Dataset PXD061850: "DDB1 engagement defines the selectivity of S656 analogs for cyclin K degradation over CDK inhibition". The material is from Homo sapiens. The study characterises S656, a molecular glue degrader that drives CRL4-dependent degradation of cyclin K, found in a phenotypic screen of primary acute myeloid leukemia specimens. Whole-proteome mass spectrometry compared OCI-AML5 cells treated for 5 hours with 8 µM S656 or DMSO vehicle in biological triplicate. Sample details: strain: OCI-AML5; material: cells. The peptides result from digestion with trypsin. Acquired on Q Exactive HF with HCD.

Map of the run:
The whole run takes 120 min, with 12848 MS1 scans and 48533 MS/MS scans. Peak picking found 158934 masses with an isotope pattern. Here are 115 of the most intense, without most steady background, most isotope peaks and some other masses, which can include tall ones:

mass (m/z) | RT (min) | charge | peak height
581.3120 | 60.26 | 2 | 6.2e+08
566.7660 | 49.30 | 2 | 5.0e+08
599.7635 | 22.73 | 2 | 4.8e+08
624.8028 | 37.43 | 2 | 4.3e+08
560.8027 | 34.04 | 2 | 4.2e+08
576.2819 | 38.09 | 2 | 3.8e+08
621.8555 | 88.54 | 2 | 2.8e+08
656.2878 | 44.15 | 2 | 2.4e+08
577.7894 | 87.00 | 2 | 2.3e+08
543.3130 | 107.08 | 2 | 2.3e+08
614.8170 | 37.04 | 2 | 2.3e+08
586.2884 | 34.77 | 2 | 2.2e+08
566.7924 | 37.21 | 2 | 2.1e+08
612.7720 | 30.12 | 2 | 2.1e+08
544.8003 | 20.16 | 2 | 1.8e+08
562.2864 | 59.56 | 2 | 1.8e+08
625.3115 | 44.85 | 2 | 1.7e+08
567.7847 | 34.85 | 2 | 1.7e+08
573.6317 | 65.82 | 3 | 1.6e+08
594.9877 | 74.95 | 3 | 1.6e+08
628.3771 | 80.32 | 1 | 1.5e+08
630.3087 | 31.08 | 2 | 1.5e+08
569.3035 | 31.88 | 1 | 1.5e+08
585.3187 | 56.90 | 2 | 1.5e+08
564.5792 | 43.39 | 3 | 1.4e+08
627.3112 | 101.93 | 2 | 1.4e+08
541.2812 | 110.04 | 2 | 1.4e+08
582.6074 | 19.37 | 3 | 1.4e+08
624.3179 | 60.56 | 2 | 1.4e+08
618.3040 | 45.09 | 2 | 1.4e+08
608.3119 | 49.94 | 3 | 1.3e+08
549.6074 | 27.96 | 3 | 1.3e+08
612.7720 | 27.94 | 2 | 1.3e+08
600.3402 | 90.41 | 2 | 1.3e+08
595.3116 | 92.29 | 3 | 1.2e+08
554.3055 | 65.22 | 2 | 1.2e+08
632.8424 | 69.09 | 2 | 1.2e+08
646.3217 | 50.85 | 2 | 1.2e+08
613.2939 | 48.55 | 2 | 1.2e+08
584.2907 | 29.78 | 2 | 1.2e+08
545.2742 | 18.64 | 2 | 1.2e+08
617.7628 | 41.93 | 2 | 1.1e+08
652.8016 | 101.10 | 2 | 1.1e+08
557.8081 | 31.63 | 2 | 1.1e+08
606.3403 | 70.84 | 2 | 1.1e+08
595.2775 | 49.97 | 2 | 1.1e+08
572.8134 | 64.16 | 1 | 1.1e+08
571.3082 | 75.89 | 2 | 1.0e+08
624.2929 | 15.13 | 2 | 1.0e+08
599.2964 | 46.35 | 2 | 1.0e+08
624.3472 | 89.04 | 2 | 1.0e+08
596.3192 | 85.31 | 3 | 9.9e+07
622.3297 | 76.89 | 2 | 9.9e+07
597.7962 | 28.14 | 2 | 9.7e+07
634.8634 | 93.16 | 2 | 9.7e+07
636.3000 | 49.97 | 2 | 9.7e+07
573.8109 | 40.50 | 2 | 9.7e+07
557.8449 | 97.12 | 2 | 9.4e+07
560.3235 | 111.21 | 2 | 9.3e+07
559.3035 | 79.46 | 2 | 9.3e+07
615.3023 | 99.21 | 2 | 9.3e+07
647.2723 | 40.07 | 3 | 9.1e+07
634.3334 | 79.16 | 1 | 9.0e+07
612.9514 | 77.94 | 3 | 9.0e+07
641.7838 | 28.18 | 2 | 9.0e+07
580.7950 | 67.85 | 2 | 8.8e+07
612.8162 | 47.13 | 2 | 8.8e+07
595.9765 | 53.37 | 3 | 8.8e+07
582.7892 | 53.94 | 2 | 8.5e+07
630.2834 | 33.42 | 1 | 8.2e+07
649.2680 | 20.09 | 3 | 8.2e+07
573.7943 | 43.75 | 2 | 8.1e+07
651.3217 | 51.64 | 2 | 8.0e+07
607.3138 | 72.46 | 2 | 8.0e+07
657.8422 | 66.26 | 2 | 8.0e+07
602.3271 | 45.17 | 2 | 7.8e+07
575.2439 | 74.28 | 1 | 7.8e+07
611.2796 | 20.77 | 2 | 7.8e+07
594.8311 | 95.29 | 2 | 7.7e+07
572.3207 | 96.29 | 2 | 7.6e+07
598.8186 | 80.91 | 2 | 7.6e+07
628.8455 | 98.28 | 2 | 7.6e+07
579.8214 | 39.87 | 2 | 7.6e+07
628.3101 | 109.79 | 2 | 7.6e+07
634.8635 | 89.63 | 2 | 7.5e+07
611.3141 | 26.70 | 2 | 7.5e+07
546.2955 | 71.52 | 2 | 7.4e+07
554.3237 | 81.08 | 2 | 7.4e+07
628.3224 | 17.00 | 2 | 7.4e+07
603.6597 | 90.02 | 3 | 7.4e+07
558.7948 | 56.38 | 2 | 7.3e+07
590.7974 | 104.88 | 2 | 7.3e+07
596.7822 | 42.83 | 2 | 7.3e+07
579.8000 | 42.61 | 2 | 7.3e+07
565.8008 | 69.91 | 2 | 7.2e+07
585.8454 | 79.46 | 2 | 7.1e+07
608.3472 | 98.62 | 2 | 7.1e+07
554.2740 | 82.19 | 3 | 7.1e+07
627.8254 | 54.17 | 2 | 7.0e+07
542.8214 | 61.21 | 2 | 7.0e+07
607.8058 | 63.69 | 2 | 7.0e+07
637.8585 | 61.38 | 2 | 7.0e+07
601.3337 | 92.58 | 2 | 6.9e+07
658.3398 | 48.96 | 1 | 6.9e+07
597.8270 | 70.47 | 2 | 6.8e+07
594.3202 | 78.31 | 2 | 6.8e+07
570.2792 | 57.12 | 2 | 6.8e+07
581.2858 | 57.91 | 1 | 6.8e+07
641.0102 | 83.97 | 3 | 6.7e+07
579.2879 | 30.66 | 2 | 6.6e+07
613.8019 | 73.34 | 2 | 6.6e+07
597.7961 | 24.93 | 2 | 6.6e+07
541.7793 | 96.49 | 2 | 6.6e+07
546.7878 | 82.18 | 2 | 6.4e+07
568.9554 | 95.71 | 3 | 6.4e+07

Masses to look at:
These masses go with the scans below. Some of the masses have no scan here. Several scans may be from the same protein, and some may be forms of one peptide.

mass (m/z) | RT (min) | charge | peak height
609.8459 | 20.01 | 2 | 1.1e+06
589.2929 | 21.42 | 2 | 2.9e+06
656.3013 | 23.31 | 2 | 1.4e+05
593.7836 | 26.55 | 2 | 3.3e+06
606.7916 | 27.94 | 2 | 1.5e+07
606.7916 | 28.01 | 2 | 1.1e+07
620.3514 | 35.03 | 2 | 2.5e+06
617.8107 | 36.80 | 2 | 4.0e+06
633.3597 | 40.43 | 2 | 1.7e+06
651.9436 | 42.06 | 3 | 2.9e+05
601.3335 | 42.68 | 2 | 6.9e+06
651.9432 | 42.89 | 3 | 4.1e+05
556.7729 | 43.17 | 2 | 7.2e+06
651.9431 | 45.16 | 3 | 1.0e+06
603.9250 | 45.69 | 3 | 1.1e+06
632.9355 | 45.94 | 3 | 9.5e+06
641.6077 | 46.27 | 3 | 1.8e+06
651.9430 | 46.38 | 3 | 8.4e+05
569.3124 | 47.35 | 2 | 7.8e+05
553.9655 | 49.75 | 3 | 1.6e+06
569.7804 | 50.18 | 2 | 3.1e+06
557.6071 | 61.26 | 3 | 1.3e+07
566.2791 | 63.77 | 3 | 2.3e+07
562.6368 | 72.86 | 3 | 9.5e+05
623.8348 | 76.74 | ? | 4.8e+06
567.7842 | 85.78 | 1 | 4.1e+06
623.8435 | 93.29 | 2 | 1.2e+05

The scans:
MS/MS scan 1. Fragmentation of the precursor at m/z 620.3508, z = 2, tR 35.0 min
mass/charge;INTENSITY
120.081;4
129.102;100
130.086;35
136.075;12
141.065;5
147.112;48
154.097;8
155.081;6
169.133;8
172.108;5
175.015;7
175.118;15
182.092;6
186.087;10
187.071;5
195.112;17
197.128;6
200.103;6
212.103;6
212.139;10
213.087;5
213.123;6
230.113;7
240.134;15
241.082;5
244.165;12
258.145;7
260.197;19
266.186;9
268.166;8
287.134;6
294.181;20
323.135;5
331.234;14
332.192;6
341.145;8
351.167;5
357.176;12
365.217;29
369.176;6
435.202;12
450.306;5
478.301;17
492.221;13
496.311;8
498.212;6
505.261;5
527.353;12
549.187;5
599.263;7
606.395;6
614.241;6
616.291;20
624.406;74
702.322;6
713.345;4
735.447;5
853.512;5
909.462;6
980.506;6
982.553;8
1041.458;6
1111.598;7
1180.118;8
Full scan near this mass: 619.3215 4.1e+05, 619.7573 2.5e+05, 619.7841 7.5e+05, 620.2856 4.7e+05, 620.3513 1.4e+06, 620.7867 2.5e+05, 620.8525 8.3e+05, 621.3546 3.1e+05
Ions assigned: 147.11 y1 +K | 260.20 y2 +L | 331.23 y3 +A | 527.35 y5 +PV | 624.41 y6 +P | 853.51 y8 +TQ | 982.55 y9 +E | 1111.60 y10 +E | 258.15 b2 +KE | 616.29 b5 +ETQ | 713.35 b6 +P | 357.18 b6^2 | 909.46 b8 +PV | 980.51 b9 +A | 129.10 y1-H2O | 130.09 y1-NH3 | 240.13 b2-H2O | 369.18 b3-H2O | 599.26 b5-NH3 | 268.17 int. PVA | 294.18 int. PPV | 365.22 int. PPVA | 478.30 int. PPVAL
Candidates:
1. KEETQPPVALK, probability 99%
Source protein: SERPINE1 mRNA-binding protein 1 (SERBP1, Q8NC51)

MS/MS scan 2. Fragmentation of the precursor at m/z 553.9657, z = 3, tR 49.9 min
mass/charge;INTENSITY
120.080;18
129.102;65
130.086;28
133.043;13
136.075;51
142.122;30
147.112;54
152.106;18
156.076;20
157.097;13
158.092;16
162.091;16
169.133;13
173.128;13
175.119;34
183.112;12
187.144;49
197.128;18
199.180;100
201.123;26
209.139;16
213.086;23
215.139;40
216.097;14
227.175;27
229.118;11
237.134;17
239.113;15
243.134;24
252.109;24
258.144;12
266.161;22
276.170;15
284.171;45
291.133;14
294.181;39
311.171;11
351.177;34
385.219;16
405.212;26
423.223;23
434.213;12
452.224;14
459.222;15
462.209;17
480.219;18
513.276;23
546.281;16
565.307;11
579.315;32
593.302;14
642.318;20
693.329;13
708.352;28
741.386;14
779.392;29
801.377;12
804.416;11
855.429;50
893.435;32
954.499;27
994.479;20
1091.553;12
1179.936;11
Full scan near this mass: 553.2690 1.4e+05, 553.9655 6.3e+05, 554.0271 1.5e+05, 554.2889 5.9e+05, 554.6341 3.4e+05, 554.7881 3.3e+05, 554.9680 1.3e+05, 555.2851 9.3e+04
Ions assigned: 147.11 y1 +K | 284.17 y2 +H | 385.22 y3 +T | 513.28 y5 +GA | 642.32 y6 +E | 741.39 y7 +V | 855.43 y8 +N | 954.50 y9 +V | 1091.55 y10 +H | 546.28 y10^2 | 227.18 b2 +IL | 129.10 y1-H2O | 130.09 y1-NH3 | 266.16 y2-H2O | 708.35 y13-H2O^2 | 565.31 b10-H2O^2 | 199.18 a2 | 351.18 int. VNH | 480.22 int. EVNH
Candidates:
1. ILEVNHVNVEGATHK, probability 99%
Source protein: Sorting nexin-27 (SNX27, Q96L92)

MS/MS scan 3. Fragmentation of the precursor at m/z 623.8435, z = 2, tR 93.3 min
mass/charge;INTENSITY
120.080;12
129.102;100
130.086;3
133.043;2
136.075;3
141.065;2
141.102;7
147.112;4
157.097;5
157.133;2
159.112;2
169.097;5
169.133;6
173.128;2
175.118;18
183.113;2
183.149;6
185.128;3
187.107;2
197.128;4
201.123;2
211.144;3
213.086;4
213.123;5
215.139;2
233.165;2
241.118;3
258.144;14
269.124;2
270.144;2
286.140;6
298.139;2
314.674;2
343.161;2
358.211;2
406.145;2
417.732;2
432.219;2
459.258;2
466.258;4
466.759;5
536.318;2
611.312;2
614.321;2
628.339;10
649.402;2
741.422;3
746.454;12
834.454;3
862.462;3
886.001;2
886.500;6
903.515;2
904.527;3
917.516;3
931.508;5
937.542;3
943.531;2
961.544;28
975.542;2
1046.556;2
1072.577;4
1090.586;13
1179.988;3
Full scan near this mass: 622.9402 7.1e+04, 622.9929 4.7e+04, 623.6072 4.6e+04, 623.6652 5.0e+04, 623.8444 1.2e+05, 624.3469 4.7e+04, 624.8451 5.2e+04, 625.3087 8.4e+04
Ions assigned: 175.12 y1 +R | 536.32 y4 +FTL | 649.40 y5 +L | 746.45 y6 +P | 904.53 y8 +GT | 961.54 y9 +G | 1090.59 y10 +E | 157.10 b1 +[Carbamidomethyl]-V | 286.14 b2 +E | 343.16 b3 +G | 943.53 y9-H2O | 129.10 a1 | 258.14 a2 | 183.15 int. PL-CO | 197.13 int. TL-H2O | 211.14 int. PL | 215.14 int. TL | 358.21 int. PLF | 459.26 int. TPLF | 120.08 Imm-F
Candidates:
1. [Carbamidomethyl]-VEGGTPLFTLR, probability 85%
Source protein: Dihydrolipoyllysine-residue succinyltransferase component of 2-oxoglutarate dehydrogenase complex, mitochondrial (DLST, P36957)

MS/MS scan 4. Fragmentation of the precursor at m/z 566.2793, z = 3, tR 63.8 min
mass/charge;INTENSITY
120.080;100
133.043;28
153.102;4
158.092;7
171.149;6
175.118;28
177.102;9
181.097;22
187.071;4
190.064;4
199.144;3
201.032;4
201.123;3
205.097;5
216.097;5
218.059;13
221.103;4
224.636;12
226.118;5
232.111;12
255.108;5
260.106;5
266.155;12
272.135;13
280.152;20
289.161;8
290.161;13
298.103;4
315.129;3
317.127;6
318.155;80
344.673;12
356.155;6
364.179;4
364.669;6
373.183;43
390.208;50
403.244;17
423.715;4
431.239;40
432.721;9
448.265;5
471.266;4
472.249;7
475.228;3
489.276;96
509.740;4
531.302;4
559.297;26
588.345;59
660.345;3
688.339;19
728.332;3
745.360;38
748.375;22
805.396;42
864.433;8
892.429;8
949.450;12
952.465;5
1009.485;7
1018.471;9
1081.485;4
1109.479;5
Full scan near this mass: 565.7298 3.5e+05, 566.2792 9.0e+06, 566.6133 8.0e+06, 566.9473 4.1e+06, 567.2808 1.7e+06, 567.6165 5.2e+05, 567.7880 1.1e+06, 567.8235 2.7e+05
Ions assigned: 175.12 y1 +R | 289.16 y2 +N | 390.21 y3 +T | 489.28 y4 +V | 588.35 y5 +V | 748.38 y6 +C[Carbamidomethyl] | 805.40 y7 +G | 952.47 y8 +F | 1009.49 y9 +G | 181.10 b2 +[Delta:H(2)C(2)]-PG | 318.16 b3 +H | 431.24 b4 +L | 559.30 b5 +Q | 280.15 b5^2 | 688.34 b6 +E | 344.67 b6^2 | 745.36 b7 +G | 373.18 b7^2 | 892.43 b8 +F | 949.45 b9 +G | 475.23 b9^2 | 1109.48 b10 +C[Carbamidomethyl] | 158.09 y1-NH3 | 272.14 y2-NH3 | 471.27 y4-H2O | 472.25 y4-NH3 | 728.33 b7-NH3 | 364.18 b7-H2O^2 | 364.67 b7-NH3^2 | 153.10 a2 | 290.16 a3 | 403.24 a4 | 531.30 a5 | 660.35 a6 | 864.43 a8 | 1081.49 a10 | 171.15 int. VV-CO | 177.10 int. GF-CO | 187.07 int. EG | 190.06 int. GC[Carbamidomethyl]-CO | 199.14 int. VV | 201.12 int. VT | 205.10 int. GF | 216.10 int. TN | 218.06 int. GC[Carbamidomethyl] | 232.11 int. C[Carbamidomethyl]V-CO | 260.11 int. C[Carbamidomethyl]V | 315.13 int. QEG | 317.13 int. GC[Carbamidomethyl]V | 120.08 Imm-F | 133.04 Imm-C(cam)
Candidates:
1. [Delta:H(2)C(2)]-PGHLQEGFGC[Carbamidomethyl]VVTNR, probability 90%
Source protein: SERPINE1 mRNA-binding protein 1 (SERBP1, Q8NC51)

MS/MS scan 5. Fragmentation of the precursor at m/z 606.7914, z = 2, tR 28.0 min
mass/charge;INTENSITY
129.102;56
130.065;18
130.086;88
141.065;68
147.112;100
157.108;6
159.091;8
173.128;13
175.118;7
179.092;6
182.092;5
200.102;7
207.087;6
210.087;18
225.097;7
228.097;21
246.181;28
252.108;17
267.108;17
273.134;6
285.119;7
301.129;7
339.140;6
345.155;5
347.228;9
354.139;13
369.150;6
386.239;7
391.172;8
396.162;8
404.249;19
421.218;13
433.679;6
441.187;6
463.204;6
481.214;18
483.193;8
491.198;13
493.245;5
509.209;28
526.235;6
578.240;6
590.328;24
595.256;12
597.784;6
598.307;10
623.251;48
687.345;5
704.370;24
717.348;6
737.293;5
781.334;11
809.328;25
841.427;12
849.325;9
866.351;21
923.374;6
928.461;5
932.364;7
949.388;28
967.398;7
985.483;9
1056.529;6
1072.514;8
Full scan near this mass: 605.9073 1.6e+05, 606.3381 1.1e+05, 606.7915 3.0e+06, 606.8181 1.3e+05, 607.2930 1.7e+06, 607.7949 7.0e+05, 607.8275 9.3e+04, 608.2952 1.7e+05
Ions assigned: 147.11 y1 +K | 246.18 y2 +V | 347.23 y3 +T | 404.25 y4 +G | 590.33 y5 +W | 704.37 y6 +N | 841.43 y7 +H | 421.22 y7^2 | 928.46 y8 +S | 985.48 y9 +G | 493.25 y9^2 | 1072.51 y10 +S | 141.07 b2 +[Delta:H(2)C(2)]-GG | 228.10 b3 +S | 285.12 b4 +G | 509.21 b6 +SH | 623.25 b7 +N | 809.33 b8 +W | 866.35 b9 +G | 433.68 b9^2 | 967.40 b10 +T | 129.10 y1-H2O | 130.09 y1-NH3 | 386.24 y4-H2O | 687.35 y6-NH3 | 210.09 b3-H2O | 267.11 b4-H2O | 354.14 b5-H2O | 491.20 b6-H2O | 396.16 b8-H2O^2 | 849.33 b9-NH3 | 949.39 b10-H2O | 200.10 a3 | 481.21 a6 | 595.26 a7 | 781.33 a8 | 597.78 precursor-H2O^2 | 207.09 int. SH-H2O | 225.10 int. SH | 252.11 int. HN | 273.13 int. NW-CO | 301.13 int. NW | 339.14 int. SHN | 345.16 int. WGT | 369.15 int. SGSH | 159.09 Imm-W
Candidates:
1. [Delta:H(2)C(2)]-GGSGSHNWGTVK, probability 90%
Source protein: SERPINE1 mRNA-binding protein 1 (SERBP1, Q8NC51)

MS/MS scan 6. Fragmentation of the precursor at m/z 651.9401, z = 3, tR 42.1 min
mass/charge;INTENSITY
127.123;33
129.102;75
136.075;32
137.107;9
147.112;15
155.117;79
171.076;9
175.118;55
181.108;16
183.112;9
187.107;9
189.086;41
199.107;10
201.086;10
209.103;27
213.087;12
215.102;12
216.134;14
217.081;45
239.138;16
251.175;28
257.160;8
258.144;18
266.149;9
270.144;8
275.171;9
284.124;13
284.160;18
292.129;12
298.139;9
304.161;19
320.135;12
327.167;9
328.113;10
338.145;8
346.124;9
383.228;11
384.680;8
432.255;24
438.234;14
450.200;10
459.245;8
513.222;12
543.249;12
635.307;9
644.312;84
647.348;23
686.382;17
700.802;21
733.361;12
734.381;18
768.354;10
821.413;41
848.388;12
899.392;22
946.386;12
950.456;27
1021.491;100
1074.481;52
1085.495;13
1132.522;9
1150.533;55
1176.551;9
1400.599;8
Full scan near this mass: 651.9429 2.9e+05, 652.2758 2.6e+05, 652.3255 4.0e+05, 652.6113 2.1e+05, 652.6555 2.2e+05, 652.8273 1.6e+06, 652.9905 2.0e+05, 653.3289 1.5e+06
Ions assigned: 175.12 y1 +R | 459.25 y3 +HF | 327.17 y4^2 +H[Carbamidomethyl] | 768.35 y5 +D | 384.68 y5^2 | 899.39 y6 +M | 450.20 y6^2 | 1085.50 y8 +SV | 543.25 y8^2 | 1400.60 y11 +AED | 700.80 y11^2 | 217.08 b2 +SE | 346.12 b3 +E | 328.11 b3-H2O | 189.09 a2 | 320.14 int. EAH-H2O | 338.15 int. EAH
Candidates:
1. SEEAHAEDSVMDH[Carbamidomethyl]HFR, probability 85%
Source protein: SERPINE1 mRNA-binding protein 1 (SERBP1, Q8NC51)

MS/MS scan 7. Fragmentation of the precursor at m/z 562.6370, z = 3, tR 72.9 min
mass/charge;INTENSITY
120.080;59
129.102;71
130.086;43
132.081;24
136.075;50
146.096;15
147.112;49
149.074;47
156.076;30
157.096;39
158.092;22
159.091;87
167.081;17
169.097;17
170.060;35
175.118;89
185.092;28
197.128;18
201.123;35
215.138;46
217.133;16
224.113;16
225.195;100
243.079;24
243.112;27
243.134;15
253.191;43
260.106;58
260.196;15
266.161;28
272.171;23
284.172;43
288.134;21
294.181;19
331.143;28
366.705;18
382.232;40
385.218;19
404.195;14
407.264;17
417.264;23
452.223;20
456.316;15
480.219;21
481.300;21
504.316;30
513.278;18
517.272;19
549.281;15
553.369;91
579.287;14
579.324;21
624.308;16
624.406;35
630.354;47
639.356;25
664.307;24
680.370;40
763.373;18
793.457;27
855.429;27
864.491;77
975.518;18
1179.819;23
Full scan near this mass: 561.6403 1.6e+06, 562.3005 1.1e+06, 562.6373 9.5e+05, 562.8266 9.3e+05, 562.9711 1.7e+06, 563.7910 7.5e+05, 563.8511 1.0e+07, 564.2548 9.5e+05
Compared with scan 2, the neutral mass is about 26.01 Da heavier. The peaks in common include scan 2's y1, y2, y3, y5 and y8. Shifted by that mass: scan 2's b2 to 253.19.
Ions assigned: 147.11 y1 +K | 284.17 y2 +H | 385.22 y3 +T | 513.28 y5 +GA | 855.43 y8 +NVE | 253.19 b2 +[Delta:H(2)C(2)]-IL | 382.23 b3 +E | 481.30 b4 +V | 366.71 b6^2 +NH | 129.10 y1-H2O | 130.09 y1-NH3 | 266.16 y2-H2O | 624.31 y6-H2O | 225.20 a2 | 480.22 int. EVNH
Candidates:
1. [Delta:H(2)C(2)]-ILEVNHVNVEGATHK, probability 90%
Source protein: Sorting nexin-27 (SNX27, Q96L92)

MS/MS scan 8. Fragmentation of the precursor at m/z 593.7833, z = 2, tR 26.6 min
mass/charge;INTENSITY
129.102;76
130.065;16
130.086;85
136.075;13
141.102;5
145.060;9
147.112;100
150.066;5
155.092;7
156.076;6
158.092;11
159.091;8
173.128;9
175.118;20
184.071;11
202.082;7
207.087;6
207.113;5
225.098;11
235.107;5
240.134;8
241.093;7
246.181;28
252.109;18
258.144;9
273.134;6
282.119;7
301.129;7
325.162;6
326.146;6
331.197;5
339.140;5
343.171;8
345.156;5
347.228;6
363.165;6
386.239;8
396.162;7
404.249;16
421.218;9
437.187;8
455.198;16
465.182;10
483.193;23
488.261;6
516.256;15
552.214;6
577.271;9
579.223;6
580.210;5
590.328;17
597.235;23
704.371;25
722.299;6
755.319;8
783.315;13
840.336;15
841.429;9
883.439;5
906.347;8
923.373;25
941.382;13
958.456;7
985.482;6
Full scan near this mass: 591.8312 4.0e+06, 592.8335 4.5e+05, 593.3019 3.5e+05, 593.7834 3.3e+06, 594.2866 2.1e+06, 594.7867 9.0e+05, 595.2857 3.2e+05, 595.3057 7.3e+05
Against scan 5, the neutral mass is about 26.02 Da lighter. Recurring here: that scan's y2, y3, y4, y5, y6, y7, y7^2 and y9. Shifted by that mass: scan 5's b3 to 202.08, b6 to 483.19, b7 to 597.24, b8 to 783.32, b9 to 840.34.
Ions assigned: 147.11 y1 +K | 246.18 y2 +V | 347.23 y3 +T | 404.25 y4 +G | 590.33 y5 +W | 704.37 y6 +N | 841.43 y7 +H | 421.22 y7^2 | 985.48 y9 +GS | 202.08 b3 +GGS | 483.19 b6 +GSH | 597.24 b7 +N | 783.32 b8 +W | 840.34 b9 +G | 941.38 b10 +T | 129.10 y1-H2O | 130.09 y1-NH3 | 386.24 y4-H2O | 184.07 b3-H2O | 241.09 b4-H2O | 465.18 b6-H2O | 579.22 b7-H2O | 580.21 b7-NH3 | 923.37 b10-H2O | 455.20 a6 | 755.32 a8 | 145.06 int. GS | 207.09 int. SH-H2O | 225.10 int. SH | 240.13 int. GTV-H2O | 252.11 int. HN | 258.14 int. GTV | 273.13 int. NW-CO | 282.12 int. GSH | 301.13 int. NW | 339.14 int. SHN | 345.16 int. WGT | 396.16 int. GSHN | 159.09 Imm-W
Candidates:
1. GGSGSHNWGTVK, probability 99%
Source protein: SERPINE1 mRNA-binding protein 1 (SERBP1, Q8NC51)

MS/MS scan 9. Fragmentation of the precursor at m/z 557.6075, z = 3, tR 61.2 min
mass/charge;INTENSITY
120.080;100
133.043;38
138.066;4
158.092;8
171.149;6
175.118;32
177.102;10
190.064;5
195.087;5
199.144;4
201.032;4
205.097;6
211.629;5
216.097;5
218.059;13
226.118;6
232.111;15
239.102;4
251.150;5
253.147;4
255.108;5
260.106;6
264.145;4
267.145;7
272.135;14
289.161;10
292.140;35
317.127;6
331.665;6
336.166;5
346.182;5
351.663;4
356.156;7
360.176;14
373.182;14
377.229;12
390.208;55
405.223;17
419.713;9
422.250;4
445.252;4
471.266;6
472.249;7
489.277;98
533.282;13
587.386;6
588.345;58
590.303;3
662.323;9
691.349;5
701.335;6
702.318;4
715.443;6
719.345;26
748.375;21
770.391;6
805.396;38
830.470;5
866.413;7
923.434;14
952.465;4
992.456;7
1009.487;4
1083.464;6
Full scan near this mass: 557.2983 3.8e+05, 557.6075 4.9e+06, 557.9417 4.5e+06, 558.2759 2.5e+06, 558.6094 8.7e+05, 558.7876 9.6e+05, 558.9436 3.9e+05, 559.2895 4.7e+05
Relative to scan 4, the neutral mass is about 26.02 Da lighter. Shared peaks include that scan's y2, y3, y4, y5, y6, y7, y8 and y9. Shifted by that mass, divided by the ion's charge: scan 4's b3 to 292.14, b4 to 405.22, b5 to 533.28, b5^2 to 267.15, b6 to 662.32.
Ions assigned: 175.12 y1 +R | 289.16 y2 +N | 390.21 y3 +T | 489.28 y4 +V | 588.35 y5 +V | 748.38 y6 +C[Carbamidomethyl] | 805.40 y7 +G | 952.47 y8 +F | 1009.49 y9 +G | 292.14 b3 +PGH | 405.22 b4 +L | 533.28 b5 +Q | 267.15 b5^2 | 662.32 b6 +E | 331.67 b6^2 | 719.35 b7 +G | 360.18 b7^2 | 866.41 b8 +F | 923.43 b9 +G | 1083.46 b10 +C[Carbamidomethyl] | 158.09 y1-NH3 | 272.14 y2-NH3 | 373.18 y3-NH3 | 471.27 y4-H2O | 472.25 y4-NH3 | 992.46 y9-NH3 | 701.34 b7-H2O | 702.32 b7-NH3 | 351.66 b7-NH3^2 | 264.15 a3 | 377.23 a4 | 691.35 a7 | 171.15 int. VV-CO | 177.10 int. GF-CO | 190.06 int. GC[Carbamidomethyl]-CO | 195.09 int. GH | 199.14 int. VV | 205.10 int. GF | 216.10 int. TN | 218.06 int. GC[Carbamidomethyl] | 232.11 int. C[Carbamidomethyl]V-CO | 251.15 int. HL | 260.11 int. C[Carbamidomethyl]V | 317.13 int. GC[Carbamidomethyl]V | 120.08 Imm-F | 133.04 Imm-C(cam)
Candidates:
1. PGHLQEGFGC[Carbamidomethyl]VVTNR, probability 99%
Source protein: SERPINE1 mRNA-binding protein 1 (SERBP1, Q8NC51)

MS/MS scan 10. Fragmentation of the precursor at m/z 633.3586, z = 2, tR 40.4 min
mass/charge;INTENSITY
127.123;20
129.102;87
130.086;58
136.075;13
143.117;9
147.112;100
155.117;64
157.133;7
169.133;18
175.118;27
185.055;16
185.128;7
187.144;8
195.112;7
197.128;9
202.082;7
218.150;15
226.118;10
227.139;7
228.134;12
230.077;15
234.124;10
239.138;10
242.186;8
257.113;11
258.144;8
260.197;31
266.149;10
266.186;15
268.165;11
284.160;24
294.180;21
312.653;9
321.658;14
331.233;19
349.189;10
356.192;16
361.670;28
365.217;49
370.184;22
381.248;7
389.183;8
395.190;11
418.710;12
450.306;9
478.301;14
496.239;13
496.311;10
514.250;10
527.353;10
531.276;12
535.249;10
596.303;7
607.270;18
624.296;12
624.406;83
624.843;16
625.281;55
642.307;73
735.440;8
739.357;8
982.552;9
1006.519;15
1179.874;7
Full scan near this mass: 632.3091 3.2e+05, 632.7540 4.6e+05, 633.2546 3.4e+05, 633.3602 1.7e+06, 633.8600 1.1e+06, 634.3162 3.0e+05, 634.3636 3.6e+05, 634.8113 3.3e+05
Against scan 1, the neutral mass is about 26.02 Da heavier. Recurring here: that scan's y1, y2, y3, y5, y6 and y9. Shifted by that mass, divided by the ion's charge: scan 1's b2 to 284.16, b5 to 642.31, b6 to 739.36, b6^2 to 370.18, b9 to 1006.52.
Ions assigned: 147.11 y1 +K | 260.20 y2 +L | 331.23 y3 +A | 527.35 y5 +PV | 624.41 y6 +P | 982.55 y9 +ETQ | 155.12 b1 +[Delta:H(2)C(2)]-K | 284.16 b2 +E | 514.25 b4 +ET | 642.31 b5 +Q | 321.66 b5^2 | 739.36 b6 +P | 370.18 b6^2 | 418.71 b7^2 +P | 1006.52 b9 +VA | 129.10 y1-H2O | 130.09 y1-NH3 | 242.19 y2-H2O | 735.44 y7-NH3 | 266.15 b2-H2O | 395.19 b3-H2O | 496.24 b4-H2O | 624.30 b5-H2O | 625.28 b5-NH3 | 312.65 b5-H2O^2 | 361.67 b6-NH3^2 | 127.12 a1 | 624.84 precursor-NH3^2 | 157.13 int. AL-CO | 169.13 int. PV-CO | 185.13 int. AL | 195.11 int. PP | 197.13 int. PV | 226.12 int. QP | 268.17 int. PVA | 294.18 int. PPV | 365.22 int. PPVA | 381.25 int. PVAL | 478.30 int. PPVAL
Candidates:
1. [Delta:H(2)C(2)]-KEETQPPVALK, probability 85%
Source protein: SERPINE1 mRNA-binding protein 1 (SERBP1, Q8NC51)

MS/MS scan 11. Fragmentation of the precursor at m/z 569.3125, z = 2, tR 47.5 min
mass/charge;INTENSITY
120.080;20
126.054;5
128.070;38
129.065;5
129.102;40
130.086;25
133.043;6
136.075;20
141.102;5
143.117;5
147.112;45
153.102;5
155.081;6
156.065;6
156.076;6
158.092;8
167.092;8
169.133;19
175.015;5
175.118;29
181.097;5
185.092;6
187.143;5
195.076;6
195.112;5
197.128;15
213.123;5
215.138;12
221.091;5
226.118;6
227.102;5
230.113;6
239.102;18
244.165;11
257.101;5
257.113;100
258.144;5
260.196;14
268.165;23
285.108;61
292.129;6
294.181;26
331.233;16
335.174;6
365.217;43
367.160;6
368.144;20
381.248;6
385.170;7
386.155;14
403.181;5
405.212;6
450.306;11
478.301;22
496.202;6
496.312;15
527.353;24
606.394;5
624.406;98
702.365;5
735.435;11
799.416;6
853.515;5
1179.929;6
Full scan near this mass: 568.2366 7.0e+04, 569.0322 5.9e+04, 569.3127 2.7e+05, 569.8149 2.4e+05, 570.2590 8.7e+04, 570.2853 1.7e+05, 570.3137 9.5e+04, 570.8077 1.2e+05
Compared with scan 10, the neutral mass is about 128.09 Da lighter. Shared peaks include that scan's y1, y2, y3, y5 and y6. Moved by the same mass: that scan's b2 to 156.07 (b1 here), b4 to 386.16 (b3 here).
Ions assigned: 147.11 y1 +K | 260.20 y2 +L | 331.23 y3 +A | 527.35 y5 +PV | 624.41 y6 +P | 853.52 y8 +TQ | 156.07 b1 +[Delta:H(2)C(2)]-E | 285.11 b2 +E | 386.16 b3 +T | 129.10 y1-H2O | 130.09 y1-NH3 | 735.44 y7-NH3 | 368.14 b3-H2O | 496.20 b4-H2O | 128.07 a1 | 257.11 a2 | 169.13 int. PV-CO | 195.11 int. PP | 197.13 int. PV | 226.12 int. QP | 230.11 int. TQ | 268.17 int. PVA | 294.18 int. PPV | 365.22 int. PPVA | 381.25 int. PVAL | 478.30 int. PPVAL
Candidates:
1. [Delta:H(2)C(2)]-EETQPPVALK, probability 90%
Source protein: SERPINE1 mRNA-binding protein 1 (SERBP1, Q8NC51)

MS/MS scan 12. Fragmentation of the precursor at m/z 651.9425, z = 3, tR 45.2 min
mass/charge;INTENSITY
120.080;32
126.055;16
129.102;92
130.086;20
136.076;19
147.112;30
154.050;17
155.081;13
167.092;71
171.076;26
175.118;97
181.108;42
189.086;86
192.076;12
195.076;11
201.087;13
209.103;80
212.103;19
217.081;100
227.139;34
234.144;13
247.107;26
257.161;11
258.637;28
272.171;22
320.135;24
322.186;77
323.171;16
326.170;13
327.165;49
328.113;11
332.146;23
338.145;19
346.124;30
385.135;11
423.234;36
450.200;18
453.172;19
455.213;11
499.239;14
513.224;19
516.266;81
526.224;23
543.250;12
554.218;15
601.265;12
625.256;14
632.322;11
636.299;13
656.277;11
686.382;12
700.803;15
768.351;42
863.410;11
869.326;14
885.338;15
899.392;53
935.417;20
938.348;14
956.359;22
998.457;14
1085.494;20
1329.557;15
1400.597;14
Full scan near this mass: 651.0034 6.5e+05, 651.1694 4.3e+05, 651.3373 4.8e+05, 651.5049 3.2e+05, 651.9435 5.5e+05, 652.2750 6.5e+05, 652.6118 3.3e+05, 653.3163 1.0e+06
The same precursor as scan 6, but 3 min later. A modification may sit on another residue here, which would move the fragments between the two sites. Shared peaks include that scan's y4^2, y5, y6, y6^2, y8, y8^2, y11 and y11^2.
Ions assigned: 175.12 y1 +R | 322.19 y2 +F | 516.27 y3 +H[Carbamidomethyl] | 258.64 y3^2 | 327.17 y4^2 +H | 768.35 y5 +D | 899.39 y6 +M | 450.20 y6^2 | 998.46 y7 +V | 1085.49 y8 +S | 543.25 y8^2 | 1329.56 y10 +ED | 1400.60 y11 +A | 700.80 y11^2 | 217.08 b2 +SE | 346.12 b3 +E | 554.22 b5 +AH | 625.26 b6 +A | 869.33 b8 +ED | 956.36 b9 +S | 499.24 y3-NH3 | 636.30 y4-NH3 | 656.28 y10-H2O^2 | 328.11 b3-H2O | 938.35 b9-H2O | 189.09 a2 | 526.22 a5 | 181.11 int. AH-CO | 201.09 int. EA | 209.10 int. AH | 320.14 int. EAH-H2O | 332.15 int. HH[Carbamidomethyl] | 338.15 int. EAH | 453.17 int. HAED | 120.08 Imm-F
Candidates:
1. SEEAHAEDSVMDHH[Carbamidomethyl]FR, probability 90%
Source protein: SERPINE1 mRNA-binding protein 1 (SERBP1, Q8NC51)

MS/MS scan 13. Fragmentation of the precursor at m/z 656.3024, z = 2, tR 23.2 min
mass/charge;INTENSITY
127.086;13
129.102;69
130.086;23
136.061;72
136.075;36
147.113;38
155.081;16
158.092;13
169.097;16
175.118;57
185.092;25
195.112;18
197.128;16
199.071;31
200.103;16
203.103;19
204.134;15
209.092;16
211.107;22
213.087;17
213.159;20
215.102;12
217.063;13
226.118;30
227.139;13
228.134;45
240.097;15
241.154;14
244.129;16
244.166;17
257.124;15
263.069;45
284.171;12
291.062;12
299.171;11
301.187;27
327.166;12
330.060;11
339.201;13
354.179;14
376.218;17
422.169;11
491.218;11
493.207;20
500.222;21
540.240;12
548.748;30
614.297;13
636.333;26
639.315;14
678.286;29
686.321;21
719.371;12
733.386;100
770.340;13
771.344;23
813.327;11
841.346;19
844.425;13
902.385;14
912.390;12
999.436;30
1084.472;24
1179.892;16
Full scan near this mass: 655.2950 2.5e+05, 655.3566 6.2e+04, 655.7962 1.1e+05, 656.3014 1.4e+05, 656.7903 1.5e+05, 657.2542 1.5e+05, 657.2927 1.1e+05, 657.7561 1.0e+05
Ions assigned: 147.11 y1 +K | 422.17 y3 +C[Carbamidomethyl]D | 493.21 y4 +A | 678.29 y6 +GQ | 841.35 y7 +Y | 912.39 y8 +A | 1084.47 y10 +AT | 228.13 b2 +VQ | 299.17 b3 +A | 129.10 y1-H2O | 130.09 y1-NH3 | 244.13 y2-H2O | 211.11 b2-NH3 | 257.12 int. GQA | 136.08 Imm-Y
Candidates:
1. VQATAYGQAC[Carbamidomethyl]DK, probability 99%
Source protein: THO complex subunit 5 (THOC5, Q13769)

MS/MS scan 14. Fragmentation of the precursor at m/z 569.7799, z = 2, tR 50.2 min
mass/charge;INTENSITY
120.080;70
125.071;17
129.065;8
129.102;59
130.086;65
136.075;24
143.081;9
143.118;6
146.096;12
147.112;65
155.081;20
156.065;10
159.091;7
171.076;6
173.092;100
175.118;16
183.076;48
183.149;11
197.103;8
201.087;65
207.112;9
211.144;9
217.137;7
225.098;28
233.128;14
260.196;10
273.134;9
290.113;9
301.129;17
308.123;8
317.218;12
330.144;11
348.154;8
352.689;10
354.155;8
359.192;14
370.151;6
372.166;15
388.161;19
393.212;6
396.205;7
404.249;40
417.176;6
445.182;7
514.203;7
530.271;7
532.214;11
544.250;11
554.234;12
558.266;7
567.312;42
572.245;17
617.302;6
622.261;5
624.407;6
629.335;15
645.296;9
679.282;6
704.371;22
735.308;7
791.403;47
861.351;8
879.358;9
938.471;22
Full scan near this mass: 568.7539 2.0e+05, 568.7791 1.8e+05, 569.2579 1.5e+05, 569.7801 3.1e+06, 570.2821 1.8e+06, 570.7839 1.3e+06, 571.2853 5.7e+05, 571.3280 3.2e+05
Ions assigned: 147.11 y1 +K | 260.20 y2 +L | 317.22 y3 +G | 404.25 y4 +S | 567.31 y5 +Y | 704.37 y6 +H | 352.69 y6^2 | 791.40 y7 +S | 396.21 y7^2 | 938.47 y8 +F | 201.09 b2 +[Delta:H(2)C(2)]-SS | 348.15 b3 +F | 572.25 b5 +SH | 735.31 b6 +Y | 879.36 b8 +SG | 129.10 y1-H2O | 130.09 y1-NH3 | 183.08 b2-H2O | 330.14 b3-H2O | 417.18 b4-H2O | 554.23 b5-H2O | 861.35 b8-H2O | 173.09 a2 | 544.25 a5 | 197.10 int. SH-CO | 225.10 int. SH | 273.13 int. HY-CO | 290.11 int. YSG-H2O | 301.13 int. HY | 308.12 int. YSG | 354.16 int. FSH-H2O | 370.15 int. SHY-H2O | 372.17 int. FSH | 388.16 int. SHY | 445.18 int. HYSG | 120.08 Imm-F | 136.08 Imm-Y
Candidates:
1. [Delta:H(2)C(2)]-SSFSHYSGLK, probability 90%
Source protein: SERPINE1 mRNA-binding protein 1 (SERBP1, Q8NC51)

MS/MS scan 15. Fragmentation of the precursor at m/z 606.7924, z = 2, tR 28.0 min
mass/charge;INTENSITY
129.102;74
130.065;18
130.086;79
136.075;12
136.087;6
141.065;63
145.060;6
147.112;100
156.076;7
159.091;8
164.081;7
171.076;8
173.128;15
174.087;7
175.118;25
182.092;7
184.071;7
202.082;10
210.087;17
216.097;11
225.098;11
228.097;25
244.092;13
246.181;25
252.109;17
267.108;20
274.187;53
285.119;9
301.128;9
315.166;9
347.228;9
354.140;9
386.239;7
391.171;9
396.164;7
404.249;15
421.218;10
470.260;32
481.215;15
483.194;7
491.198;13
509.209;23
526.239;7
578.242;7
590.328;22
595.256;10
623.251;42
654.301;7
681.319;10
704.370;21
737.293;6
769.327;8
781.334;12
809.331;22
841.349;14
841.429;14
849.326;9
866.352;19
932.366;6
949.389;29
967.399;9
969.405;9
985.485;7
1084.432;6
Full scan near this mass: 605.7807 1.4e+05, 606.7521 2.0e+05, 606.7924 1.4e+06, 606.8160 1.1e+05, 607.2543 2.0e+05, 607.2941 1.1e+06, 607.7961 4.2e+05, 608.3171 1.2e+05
Same precursor as scan 5 and at about the same time. Recurring here: scan 5's y2, y3, y4, y5, y6, y7, y7^2 and y9.
Ions assigned: 147.11 y1 +K | 246.18 y2 +V | 347.23 y3 +T | 404.25 y4 +G | 590.33 y5 +W | 704.37 y6 +N | 841.43 y7 +H | 421.22 y7^2 | 985.49 y9 +GS | 141.07 b2 +[Delta:H(2)C(2)]-GG | 228.10 b3 +S | 285.12 b4 +G | 509.21 b6 +SH | 623.25 b7 +N | 809.33 b8 +W | 866.35 b9 +G | 967.40 b10 +T | 129.10 y1-H2O | 130.09 y1-NH3 | 386.24 y4-H2O | 210.09 b3-H2O | 267.11 b4-H2O | 354.14 b5-H2O | 491.20 b6-H2O | 396.16 b8-H2O^2 | 849.33 b9-NH3 | 949.39 b10-H2O | 481.22 a6 | 595.26 a7 | 781.33 a8 | 145.06 int. GS | 184.07 int. GSG-H2O | 202.08 int. GSG | 225.10 int. SH | 252.11 int. HN | 301.13 int. NW | 159.09 Imm-W
Candidates:
1. [Delta:H(2)C(2)]-GGSGSHNWGTVK, probability 90%
Source protein: SERPINE1 mRNA-binding protein 1 (SERBP1, Q8NC51)

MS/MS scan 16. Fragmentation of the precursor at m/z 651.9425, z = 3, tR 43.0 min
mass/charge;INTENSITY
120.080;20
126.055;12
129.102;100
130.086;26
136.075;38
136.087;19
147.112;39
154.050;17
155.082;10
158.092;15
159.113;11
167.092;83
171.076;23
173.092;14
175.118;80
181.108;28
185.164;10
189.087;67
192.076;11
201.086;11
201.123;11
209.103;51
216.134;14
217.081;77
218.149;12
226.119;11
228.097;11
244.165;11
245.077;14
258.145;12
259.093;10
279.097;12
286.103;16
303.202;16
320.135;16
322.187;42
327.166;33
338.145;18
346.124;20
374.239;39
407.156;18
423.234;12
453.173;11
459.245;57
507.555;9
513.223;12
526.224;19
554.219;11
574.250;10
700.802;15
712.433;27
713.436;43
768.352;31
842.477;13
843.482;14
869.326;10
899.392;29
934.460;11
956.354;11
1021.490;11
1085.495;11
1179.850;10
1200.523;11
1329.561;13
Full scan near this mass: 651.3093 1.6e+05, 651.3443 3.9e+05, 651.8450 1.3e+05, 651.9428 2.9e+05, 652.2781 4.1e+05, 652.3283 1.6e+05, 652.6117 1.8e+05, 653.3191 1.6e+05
The same precursor as scan 12, but 2 min earlier. A modification may sit on another residue here, which would move the fragments between the two sites. Shared peaks include that scan's y1, y2, y4^2, y5, y6, y8, y10 and y11^2.
Ions assigned: 175.12 y1 +R | 322.19 y2 +F | 459.25 y3 +H | 327.17 y4^2 +H[Carbamidomethyl] | 768.35 y5 +D | 899.39 y6 +M | 1085.50 y8 +SV | 1200.52 y9 +D | 1329.56 y10 +E | 700.80 y11^2 +A | 217.08 b2 +SE | 346.12 b3 +E | 554.22 b5 +AH | 869.33 b8 +AED | 956.35 b9 +S | 158.09 y1-NH3 | 189.09 a2 | 526.22 a5 | 320.14 int. EAH-H2O | 338.15 int. EAH | 453.17 int. HAED | 120.08 Imm-F
Candidates:
1. SEEAHAEDSVMDH[Carbamidomethyl]HFR, probability 85%
Source protein: SERPINE1 mRNA-binding protein 1 (SERBP1, Q8NC51)

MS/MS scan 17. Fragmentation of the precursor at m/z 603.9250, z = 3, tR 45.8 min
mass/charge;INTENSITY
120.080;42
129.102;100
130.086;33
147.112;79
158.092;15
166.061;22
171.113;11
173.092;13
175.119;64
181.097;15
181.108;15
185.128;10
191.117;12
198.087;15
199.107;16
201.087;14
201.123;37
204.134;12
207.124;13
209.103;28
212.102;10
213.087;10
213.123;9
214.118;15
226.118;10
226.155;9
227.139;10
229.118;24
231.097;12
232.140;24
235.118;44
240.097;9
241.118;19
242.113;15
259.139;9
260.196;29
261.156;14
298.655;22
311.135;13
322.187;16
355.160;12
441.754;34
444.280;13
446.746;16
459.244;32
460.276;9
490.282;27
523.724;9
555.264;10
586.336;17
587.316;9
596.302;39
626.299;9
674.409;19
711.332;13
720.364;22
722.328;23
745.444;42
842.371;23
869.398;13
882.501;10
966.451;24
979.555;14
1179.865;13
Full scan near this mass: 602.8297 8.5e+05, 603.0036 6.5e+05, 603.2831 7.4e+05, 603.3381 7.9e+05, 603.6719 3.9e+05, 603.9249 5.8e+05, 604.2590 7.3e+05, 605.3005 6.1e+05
Against scan 16, this peptide measures about 144.05 Da lighter. The peaks in common include scan 16's y1, y2 and y3.
Ions assigned: 175.12 y1 +R | 322.19 y2 +F | 459.24 y3 +H | 596.30 y4 +H | 298.66 y4^2 | 711.33 y5 +D | 842.37 y6 +M | 158.09 y1-NH3 | 231.10 a2 | 120.08 Imm-F
Candidates:
1. EEAHAEDSVMDHHFR, probability 90%
Source protein: SERPINE1 mRNA-binding protein 1 (SERBP1, Q8NC51)

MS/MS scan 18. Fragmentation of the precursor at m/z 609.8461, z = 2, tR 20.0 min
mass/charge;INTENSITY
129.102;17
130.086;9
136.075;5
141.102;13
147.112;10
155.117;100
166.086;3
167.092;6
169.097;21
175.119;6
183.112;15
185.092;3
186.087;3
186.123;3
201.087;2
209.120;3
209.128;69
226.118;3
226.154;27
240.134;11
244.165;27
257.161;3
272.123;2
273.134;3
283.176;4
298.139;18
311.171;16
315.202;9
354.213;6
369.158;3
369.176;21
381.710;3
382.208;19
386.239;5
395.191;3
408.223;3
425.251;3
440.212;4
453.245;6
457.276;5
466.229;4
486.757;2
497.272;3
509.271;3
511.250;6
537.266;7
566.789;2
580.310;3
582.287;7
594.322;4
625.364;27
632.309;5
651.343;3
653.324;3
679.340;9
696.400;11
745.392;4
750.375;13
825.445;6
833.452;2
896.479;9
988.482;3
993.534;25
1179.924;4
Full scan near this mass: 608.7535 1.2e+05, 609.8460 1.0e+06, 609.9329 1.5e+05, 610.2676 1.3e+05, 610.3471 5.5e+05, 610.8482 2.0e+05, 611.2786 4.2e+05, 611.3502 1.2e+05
Ions assigned: 147.11 y1 +K | 244.17 y2 +P | 315.20 y3 +A | 386.24 y4 +A | 457.28 y5 +A | 625.36 y7 +PA | 696.40 y8 +A | 825.45 y9 +E | 896.48 y10 +A | 993.53 y11 +P | 497.27 y11^2 | 226.15 b2 +[Delta:H(2)C(2)]-AK | 594.32 b6 | 381.71 b8^2 +PA | 833.45 b9 +A | 129.10 y1-H2O | 130.09 y1-NH3 | 209.13 b2-NH3 | 745.39 b8-NH3 | 408.22 b9-H2O^2 | 240.13 int. APA | 272.12 int. AEA | 298.14 int. PAE | 311.17 int. APAA | 369.18 int. PAEA | 382.21 int. PAAAA | 466.23 int. PAEAP | 537.27 int. PAEAPA
Candidates:
1. [Delta:H(2)C(2)]-AKPAEAPAAAAPK, probability 80%
Source protein: Dihydrolipoyllysine-residue succinyltransferase component of 2-oxoglutarate dehydrogenase complex, mitochondrial (DLST, P36957), if the peptide is right

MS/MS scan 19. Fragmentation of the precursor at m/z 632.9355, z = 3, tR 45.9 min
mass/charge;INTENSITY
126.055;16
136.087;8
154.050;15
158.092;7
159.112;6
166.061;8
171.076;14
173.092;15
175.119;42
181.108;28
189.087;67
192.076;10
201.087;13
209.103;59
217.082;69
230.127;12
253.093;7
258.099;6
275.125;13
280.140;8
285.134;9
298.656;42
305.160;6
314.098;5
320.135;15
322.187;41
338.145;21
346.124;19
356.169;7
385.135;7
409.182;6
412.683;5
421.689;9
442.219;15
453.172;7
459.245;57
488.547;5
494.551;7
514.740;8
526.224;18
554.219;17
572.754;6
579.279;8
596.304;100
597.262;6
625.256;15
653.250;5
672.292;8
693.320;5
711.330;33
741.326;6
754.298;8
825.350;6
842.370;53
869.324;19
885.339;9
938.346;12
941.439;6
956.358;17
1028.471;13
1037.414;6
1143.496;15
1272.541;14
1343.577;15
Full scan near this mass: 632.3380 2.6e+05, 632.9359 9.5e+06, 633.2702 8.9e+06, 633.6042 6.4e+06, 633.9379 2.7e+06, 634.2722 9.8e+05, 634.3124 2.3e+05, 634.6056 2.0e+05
Against scan 6, this peptide measures about 57.01 Da lighter. Recurring here: that scan's b2, b3, y1 and y3. Moved by the same mass, divided by the ion's charge: scan 6's y4^2 to 298.66, y5 to 711.33, y5^2 to 356.17, y6 to 842.37, y6^2 to 421.69.
Ions assigned: 175.12 y1 +R | 322.19 y2 +F | 459.25 y3 +H | 230.13 y3^2 | 596.30 y4 +H | 298.66 y4^2 | 711.33 y5 +D | 356.17 y5^2 | 842.37 y6 +M | 421.69 y6^2 | 941.44 y7 +V | 1028.47 y8 +S | 514.74 y8^2 | 1143.50 y9 +D | 1272.54 y10 +E | 1343.58 y11 +A | 672.29 y11^2 | 217.08 b2 +SE | 346.12 b3 +E | 554.22 b5 +AH | 625.26 b6 +A | 754.30 b7 +E | 869.32 b8 +D | 956.36 b9 +S | 158.09 y1-NH3 | 305.16 y2-NH3 | 442.22 y3-NH3 | 579.28 y4-NH3 | 693.32 y5-H2O | 825.35 y6-NH3 | 412.68 y6-H2O^2 | 938.35 b9-H2O | 1037.41 b10-H2O | 189.09 a2 | 526.22 a5 | 597.26 a6 | 173.09 int. EA-CO | 181.11 int. AH-CO | 201.09 int. EA | 209.10 int. AH | 253.09 int. DH | 275.13 int. HH | 280.14 int. AHA | 285.13 int. HF | 320.14 int. EAH-H2O | 338.15 int. EAH | 409.18 int. EAHA | 453.17 int. HAED
Candidates:
1. SEEAHAEDSVMDHHFR, probability 99%
Source protein: SERPINE1 mRNA-binding protein 1 (SERBP1, Q8NC51)

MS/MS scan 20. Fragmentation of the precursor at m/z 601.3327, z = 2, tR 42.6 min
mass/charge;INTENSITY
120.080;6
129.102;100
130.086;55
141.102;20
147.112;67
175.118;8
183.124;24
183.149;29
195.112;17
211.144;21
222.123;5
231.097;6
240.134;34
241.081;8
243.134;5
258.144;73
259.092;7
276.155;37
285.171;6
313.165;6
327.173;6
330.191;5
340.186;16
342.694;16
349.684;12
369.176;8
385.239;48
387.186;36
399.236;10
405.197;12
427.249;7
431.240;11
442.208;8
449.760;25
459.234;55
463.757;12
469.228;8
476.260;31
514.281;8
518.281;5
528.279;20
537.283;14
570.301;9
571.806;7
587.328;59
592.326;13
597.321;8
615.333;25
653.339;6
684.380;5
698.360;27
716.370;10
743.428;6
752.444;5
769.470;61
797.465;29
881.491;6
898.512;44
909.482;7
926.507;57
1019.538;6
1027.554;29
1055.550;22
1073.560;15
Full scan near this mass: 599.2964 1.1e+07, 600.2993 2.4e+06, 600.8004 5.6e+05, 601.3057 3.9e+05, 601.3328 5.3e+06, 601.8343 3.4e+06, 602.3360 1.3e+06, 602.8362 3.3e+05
Ions assigned: 147.11 y1 +K | 276.16 y2 +E | 405.20 y3 +E | 518.28 y4 +L | 615.33 y5 +P | 743.43 y6 +K | 1019.54 y8 +FE | 183.12 b1 +[Delta:H(2)C(2)]-R | 330.19 b2 +F | 459.23 b3 +E | 587.33 b4 +K | 684.38 b5 +P | 342.69 b5^2 | 797.47 b6 +L | 399.24 b6^2 | 926.51 b7 +E | 463.76 b7^2 | 1055.55 b8 +E | 528.28 b8^2 | 129.10 y1-H2O | 130.09 y1-NH3 | 258.14 y2-H2O | 387.19 y3-H2O | 597.32 y5-H2O | 313.17 b2-NH3 | 442.21 b3-NH3 | 570.30 b4-NH3 | 909.48 b7-NH3 | 431.24 a3 | 769.47 a6 | 898.51 a7 | 1027.55 a8 | 592.33 precursor-H2O^2 | 183.15 int. PL-CO | 211.14 int. PL | 231.10 int. EE-CO | 241.08 int. EE-H2O | 243.13 int. LE | 259.09 int. EE | 340.19 int. PLE | 469.23 int. PLEE | 120.08 Imm-F
Candidates:
1. [Delta:H(2)C(2)]-RFEKPLEEK, probability 90%
Source protein: SERPINE1 mRNA-binding protein 1 (SERBP1, Q8NC51)

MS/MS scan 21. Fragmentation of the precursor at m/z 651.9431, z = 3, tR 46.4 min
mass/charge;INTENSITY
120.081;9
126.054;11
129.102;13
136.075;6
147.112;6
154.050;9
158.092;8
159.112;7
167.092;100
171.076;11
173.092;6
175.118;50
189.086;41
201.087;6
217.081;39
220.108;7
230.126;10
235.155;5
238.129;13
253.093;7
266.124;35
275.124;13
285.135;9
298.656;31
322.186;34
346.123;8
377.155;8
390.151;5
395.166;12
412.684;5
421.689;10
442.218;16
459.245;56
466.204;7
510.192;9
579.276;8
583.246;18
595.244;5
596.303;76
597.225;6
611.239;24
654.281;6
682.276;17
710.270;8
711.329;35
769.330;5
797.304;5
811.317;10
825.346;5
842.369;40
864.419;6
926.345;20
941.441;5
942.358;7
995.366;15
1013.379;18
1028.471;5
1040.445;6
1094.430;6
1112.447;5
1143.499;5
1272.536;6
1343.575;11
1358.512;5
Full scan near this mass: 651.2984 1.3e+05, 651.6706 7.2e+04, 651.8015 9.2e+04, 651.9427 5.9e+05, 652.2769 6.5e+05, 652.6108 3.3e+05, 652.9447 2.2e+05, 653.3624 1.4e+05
The same precursor as scan 12. A modification may sit on another residue here, which would move the fragments between the two sites. Recurring here: scan 12's b2, b3, y1 and y2.
Ions assigned: 175.12 y1 +R | 322.19 y2 +F | 459.25 y3 +H | 230.13 y3^2 | 596.30 y4 +H | 298.66 y4^2 | 711.33 y5 +D | 842.37 y6 +M | 421.69 y6^2 | 941.44 y7 +V | 1028.47 y8 +S | 1143.50 y9 +D | 1272.54 y10 +E | 1343.58 y11 +A | 769.33 y12^2 +H[Carbamidomethyl] | 217.08 b2 +SE | 346.12 b3 +E | 611.24 b5 +AH[Carbamidomethyl] | 682.28 b6 +A | 811.32 b7 +E | 926.35 b8 +D | 1013.38 b9 +S | 1112.45 b10 +V | 1358.51 b12 +MD | 158.09 y1-NH3 | 442.22 y3-NH3 | 579.28 y4-NH3 | 825.35 y6-NH3 | 412.68 y6-H2O^2 | 995.37 b9-H2O | 1094.43 b10-H2O | 189.09 a2 | 583.25 a5 | 654.28 a6 | 173.09 int. EA-CO | 201.09 int. EA | 238.13 int. AH[Carbamidomethyl]-CO | 253.09 int. DH | 266.12 int. AH[Carbamidomethyl] | 275.12 int. HH | 285.14 int. HF | 377.16 int. EAH[Carbamidomethyl]-H2O | 390.15 int. DHH | 395.17 int. EAH[Carbamidomethyl] | 466.20 int. EAH[Carbamidomethyl]A | 510.19 int. H[Carbamidomethyl]AED | 120.08 Imm-F
Candidates:
1. SEEAH[Carbamidomethyl]AEDSVMDHHFR, probability 90%
Source protein: SERPINE1 mRNA-binding protein 1 (SERBP1, Q8NC51)

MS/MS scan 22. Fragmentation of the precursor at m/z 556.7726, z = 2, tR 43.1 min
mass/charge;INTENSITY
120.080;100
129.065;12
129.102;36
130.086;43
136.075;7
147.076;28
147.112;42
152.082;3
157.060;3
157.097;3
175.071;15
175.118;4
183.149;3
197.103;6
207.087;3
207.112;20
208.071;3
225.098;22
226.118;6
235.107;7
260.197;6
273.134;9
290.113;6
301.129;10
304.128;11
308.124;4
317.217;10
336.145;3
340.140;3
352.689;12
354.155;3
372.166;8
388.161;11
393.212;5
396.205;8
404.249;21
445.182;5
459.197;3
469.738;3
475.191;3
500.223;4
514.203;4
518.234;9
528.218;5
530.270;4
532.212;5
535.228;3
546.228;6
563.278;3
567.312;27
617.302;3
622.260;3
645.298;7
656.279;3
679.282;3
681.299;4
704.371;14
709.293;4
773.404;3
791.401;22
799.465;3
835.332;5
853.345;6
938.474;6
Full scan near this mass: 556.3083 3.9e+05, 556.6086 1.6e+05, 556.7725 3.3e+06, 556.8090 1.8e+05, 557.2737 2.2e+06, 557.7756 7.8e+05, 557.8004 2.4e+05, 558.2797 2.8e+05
Compared with scan 14, the neutral mass is about 26.01 Da lighter. The peaks in common include that scan's y3, y4, y5, y6, y6^2, y7, y7^2 and y8. Moved by the same mass: that scan's b2 to 175.07, b5 to 546.23, b6 to 709.29, b8 to 853.35.
Ions assigned: 147.11 y1 +K | 260.20 y2 +L | 317.22 y3 +G | 404.25 y4 +S | 567.31 y5 +Y | 704.37 y6 +H | 352.69 y6^2 | 791.40 y7 +S | 396.21 y7^2 | 938.47 y8 +F | 469.74 y8^2 | 175.07 b2 +SS | 546.23 b5 +FSH | 709.29 b6 +Y | 853.35 b8 +SG | 129.10 y1-H2O | 130.09 y1-NH3 | 157.06 b2-H2O | 304.13 b3-H2O | 528.22 b5-H2O | 835.33 b8-H2O | 147.08 a2 | 518.23 a5 | 681.30 a6 | 197.10 int. SH-CO | 207.09 int. SH-H2O | 207.11 int. SF-CO | 225.10 int. SH | 235.11 int. SF | 273.13 int. HY-CO | 290.11 int. YSG-H2O | 301.13 int. HY | 308.12 int. YSG | 354.16 int. FSH-H2O | 372.17 int. FSH | 388.16 int. SHY | 445.18 int. HYSG | 459.20 int. SFSH | 475.19 int. SHYS | 535.23 int. FSHY | 120.08 Imm-F | 136.08 Imm-Y
Candidates:
1. SSFSHYSGLK, probability 99%
Source protein: SERPINE1 mRNA-binding protein 1 (SERBP1, Q8NC51)

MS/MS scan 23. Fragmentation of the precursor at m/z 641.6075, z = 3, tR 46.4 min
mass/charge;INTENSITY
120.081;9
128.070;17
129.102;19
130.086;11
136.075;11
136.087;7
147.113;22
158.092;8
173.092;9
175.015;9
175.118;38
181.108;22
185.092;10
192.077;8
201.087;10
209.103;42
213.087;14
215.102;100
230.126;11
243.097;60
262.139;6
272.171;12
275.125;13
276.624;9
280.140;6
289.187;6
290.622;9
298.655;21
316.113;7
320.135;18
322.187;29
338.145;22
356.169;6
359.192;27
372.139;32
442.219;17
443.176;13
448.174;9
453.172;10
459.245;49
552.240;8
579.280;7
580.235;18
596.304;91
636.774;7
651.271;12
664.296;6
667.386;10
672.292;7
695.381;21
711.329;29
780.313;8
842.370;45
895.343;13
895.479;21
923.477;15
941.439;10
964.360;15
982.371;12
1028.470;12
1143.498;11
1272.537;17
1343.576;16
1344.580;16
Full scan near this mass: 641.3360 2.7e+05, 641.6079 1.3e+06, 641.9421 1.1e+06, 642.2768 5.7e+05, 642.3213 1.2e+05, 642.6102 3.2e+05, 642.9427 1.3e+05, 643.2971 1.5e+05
Against scan 19, this peptide measures about 26.02 Da heavier. Recurring here: that scan's y5^2, y6, y7, y8, y9, y10, y11 and y11^2. Shifted by that mass: that scan's b2 to 243.10, b3 to 372.14, b5 to 580.24, b6 to 651.27, b7 to 780.31.
Ions assigned: 175.12 y1 +R | 322.19 y2 +F | 459.25 y3 +H | 230.13 y3^2 | 596.30 y4 +H | 298.66 y4^2 | 711.33 y5 +D | 356.17 y5^2 | 842.37 y6 +M | 941.44 y7 +V | 1028.47 y8 +S | 1143.50 y9 +D | 1272.54 y10 +E | 636.77 y10^2 | 1343.58 y11 +A | 672.29 y11^2 | 243.10 b2 +[Delta:H(2)C(2)]-SE | 372.14 b3 +E | 443.18 b4 +A | 580.24 b5 +H | 290.62 b5^2 | 651.27 b6 +A | 780.31 b7 +E | 895.34 b8 +D | 448.17 b8^2 | 982.37 b9 +S | 158.09 y1-NH3 | 442.22 y3-NH3 | 579.28 y4-NH3 | 964.36 b9-H2O | 215.10 a2 | 552.24 a5 | 173.09 int. EA-CO | 181.11 int. AH-CO | 201.09 int. EA | 209.10 int. AH | 275.13 int. HH | 280.14 int. AHA | 316.11 int. AED | 320.14 int. EAH-H2O | 338.15 int. EAH | 453.17 int. HAED | 120.08 Imm-F | 1344.58 y11 13C
Candidates:
1. [Delta:H(2)C(2)]-SEEAHAEDSVMDHHFR, probability 85%
Source protein: SERPINE1 mRNA-binding protein 1 (SERBP1, Q8NC51)

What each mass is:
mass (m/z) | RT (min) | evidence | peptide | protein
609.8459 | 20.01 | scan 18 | [Delta:H(2)C(2)]-AKPAEAPAAAAPK (uncertain) | DLST, if the peptide is right
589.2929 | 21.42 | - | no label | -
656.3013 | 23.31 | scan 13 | VQATAYGQAC[Carbamidomethyl]DK | THOC5
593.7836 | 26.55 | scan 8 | GGSGSHNWGTVK | SERBP1
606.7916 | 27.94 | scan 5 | [Delta:H(2)C(2)]-GGSGSHNWGTVK | SERBP1
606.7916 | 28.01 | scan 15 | [Delta:H(2)C(2)]-GGSGSHNWGTVK | SERBP1
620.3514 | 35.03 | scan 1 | KEETQPPVALK | SERBP1
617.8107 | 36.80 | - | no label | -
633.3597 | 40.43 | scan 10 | [Delta:H(2)C(2)]-KEETQPPVALK | SERBP1
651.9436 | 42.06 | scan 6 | SEEAHAEDSVMDH[Carbamidomethyl]HFR | SERBP1
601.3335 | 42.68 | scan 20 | [Delta:H(2)C(2)]-RFEKPLEEK | SERBP1
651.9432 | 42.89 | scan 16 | SEEAHAEDSVMDH[Carbamidomethyl]HFR | SERBP1
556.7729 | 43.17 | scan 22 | SSFSHYSGLK | SERBP1
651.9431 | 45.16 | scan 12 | SEEAHAEDSVMDHH[Carbamidomethyl]FR | SERBP1
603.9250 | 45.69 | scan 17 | EEAHAEDSVMDHHFR | SERBP1
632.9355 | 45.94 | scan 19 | SEEAHAEDSVMDHHFR | SERBP1
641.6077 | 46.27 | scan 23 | [Delta:H(2)C(2)]-SEEAHAEDSVMDHHFR | SERBP1
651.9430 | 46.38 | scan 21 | SEEAH[Carbamidomethyl]AEDSVMDHHFR | SERBP1
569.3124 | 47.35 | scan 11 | [Delta:H(2)C(2)]-EETQPPVALK | SERBP1
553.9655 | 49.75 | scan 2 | ILEVNHVNVEGATHK | SNX27
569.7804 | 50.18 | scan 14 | [Delta:H(2)C(2)]-SSFSHYSGLK | SERBP1
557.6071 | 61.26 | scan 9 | PGHLQEGFGC[Carbamidomethyl]VVTNR | SERBP1
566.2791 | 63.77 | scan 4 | [Delta:H(2)C(2)]-PGHLQEGFGC[Carbamidomethyl]VVTNR | SERBP1
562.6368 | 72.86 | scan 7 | [Delta:H(2)C(2)]-ILEVNHVNVEGATHK | SNX27
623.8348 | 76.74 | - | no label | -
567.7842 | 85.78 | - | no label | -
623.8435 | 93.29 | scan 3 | [Carbamidomethyl]-VEGGTPLFTLR | DLST

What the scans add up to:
- Scans 1, 4, 5, 6, 8, 9, 10, 11, 12, 14, 15, 16, 17, 19, 20, 21, 22 and 23: 8 peptides of SERPINE1 mRNA-binding protein 1 (SERBP1, Q8NC51). These scans cover residues 2-16, 92-102, 137-145, 202-211, 217-228 and 330-345 of its 408 residues.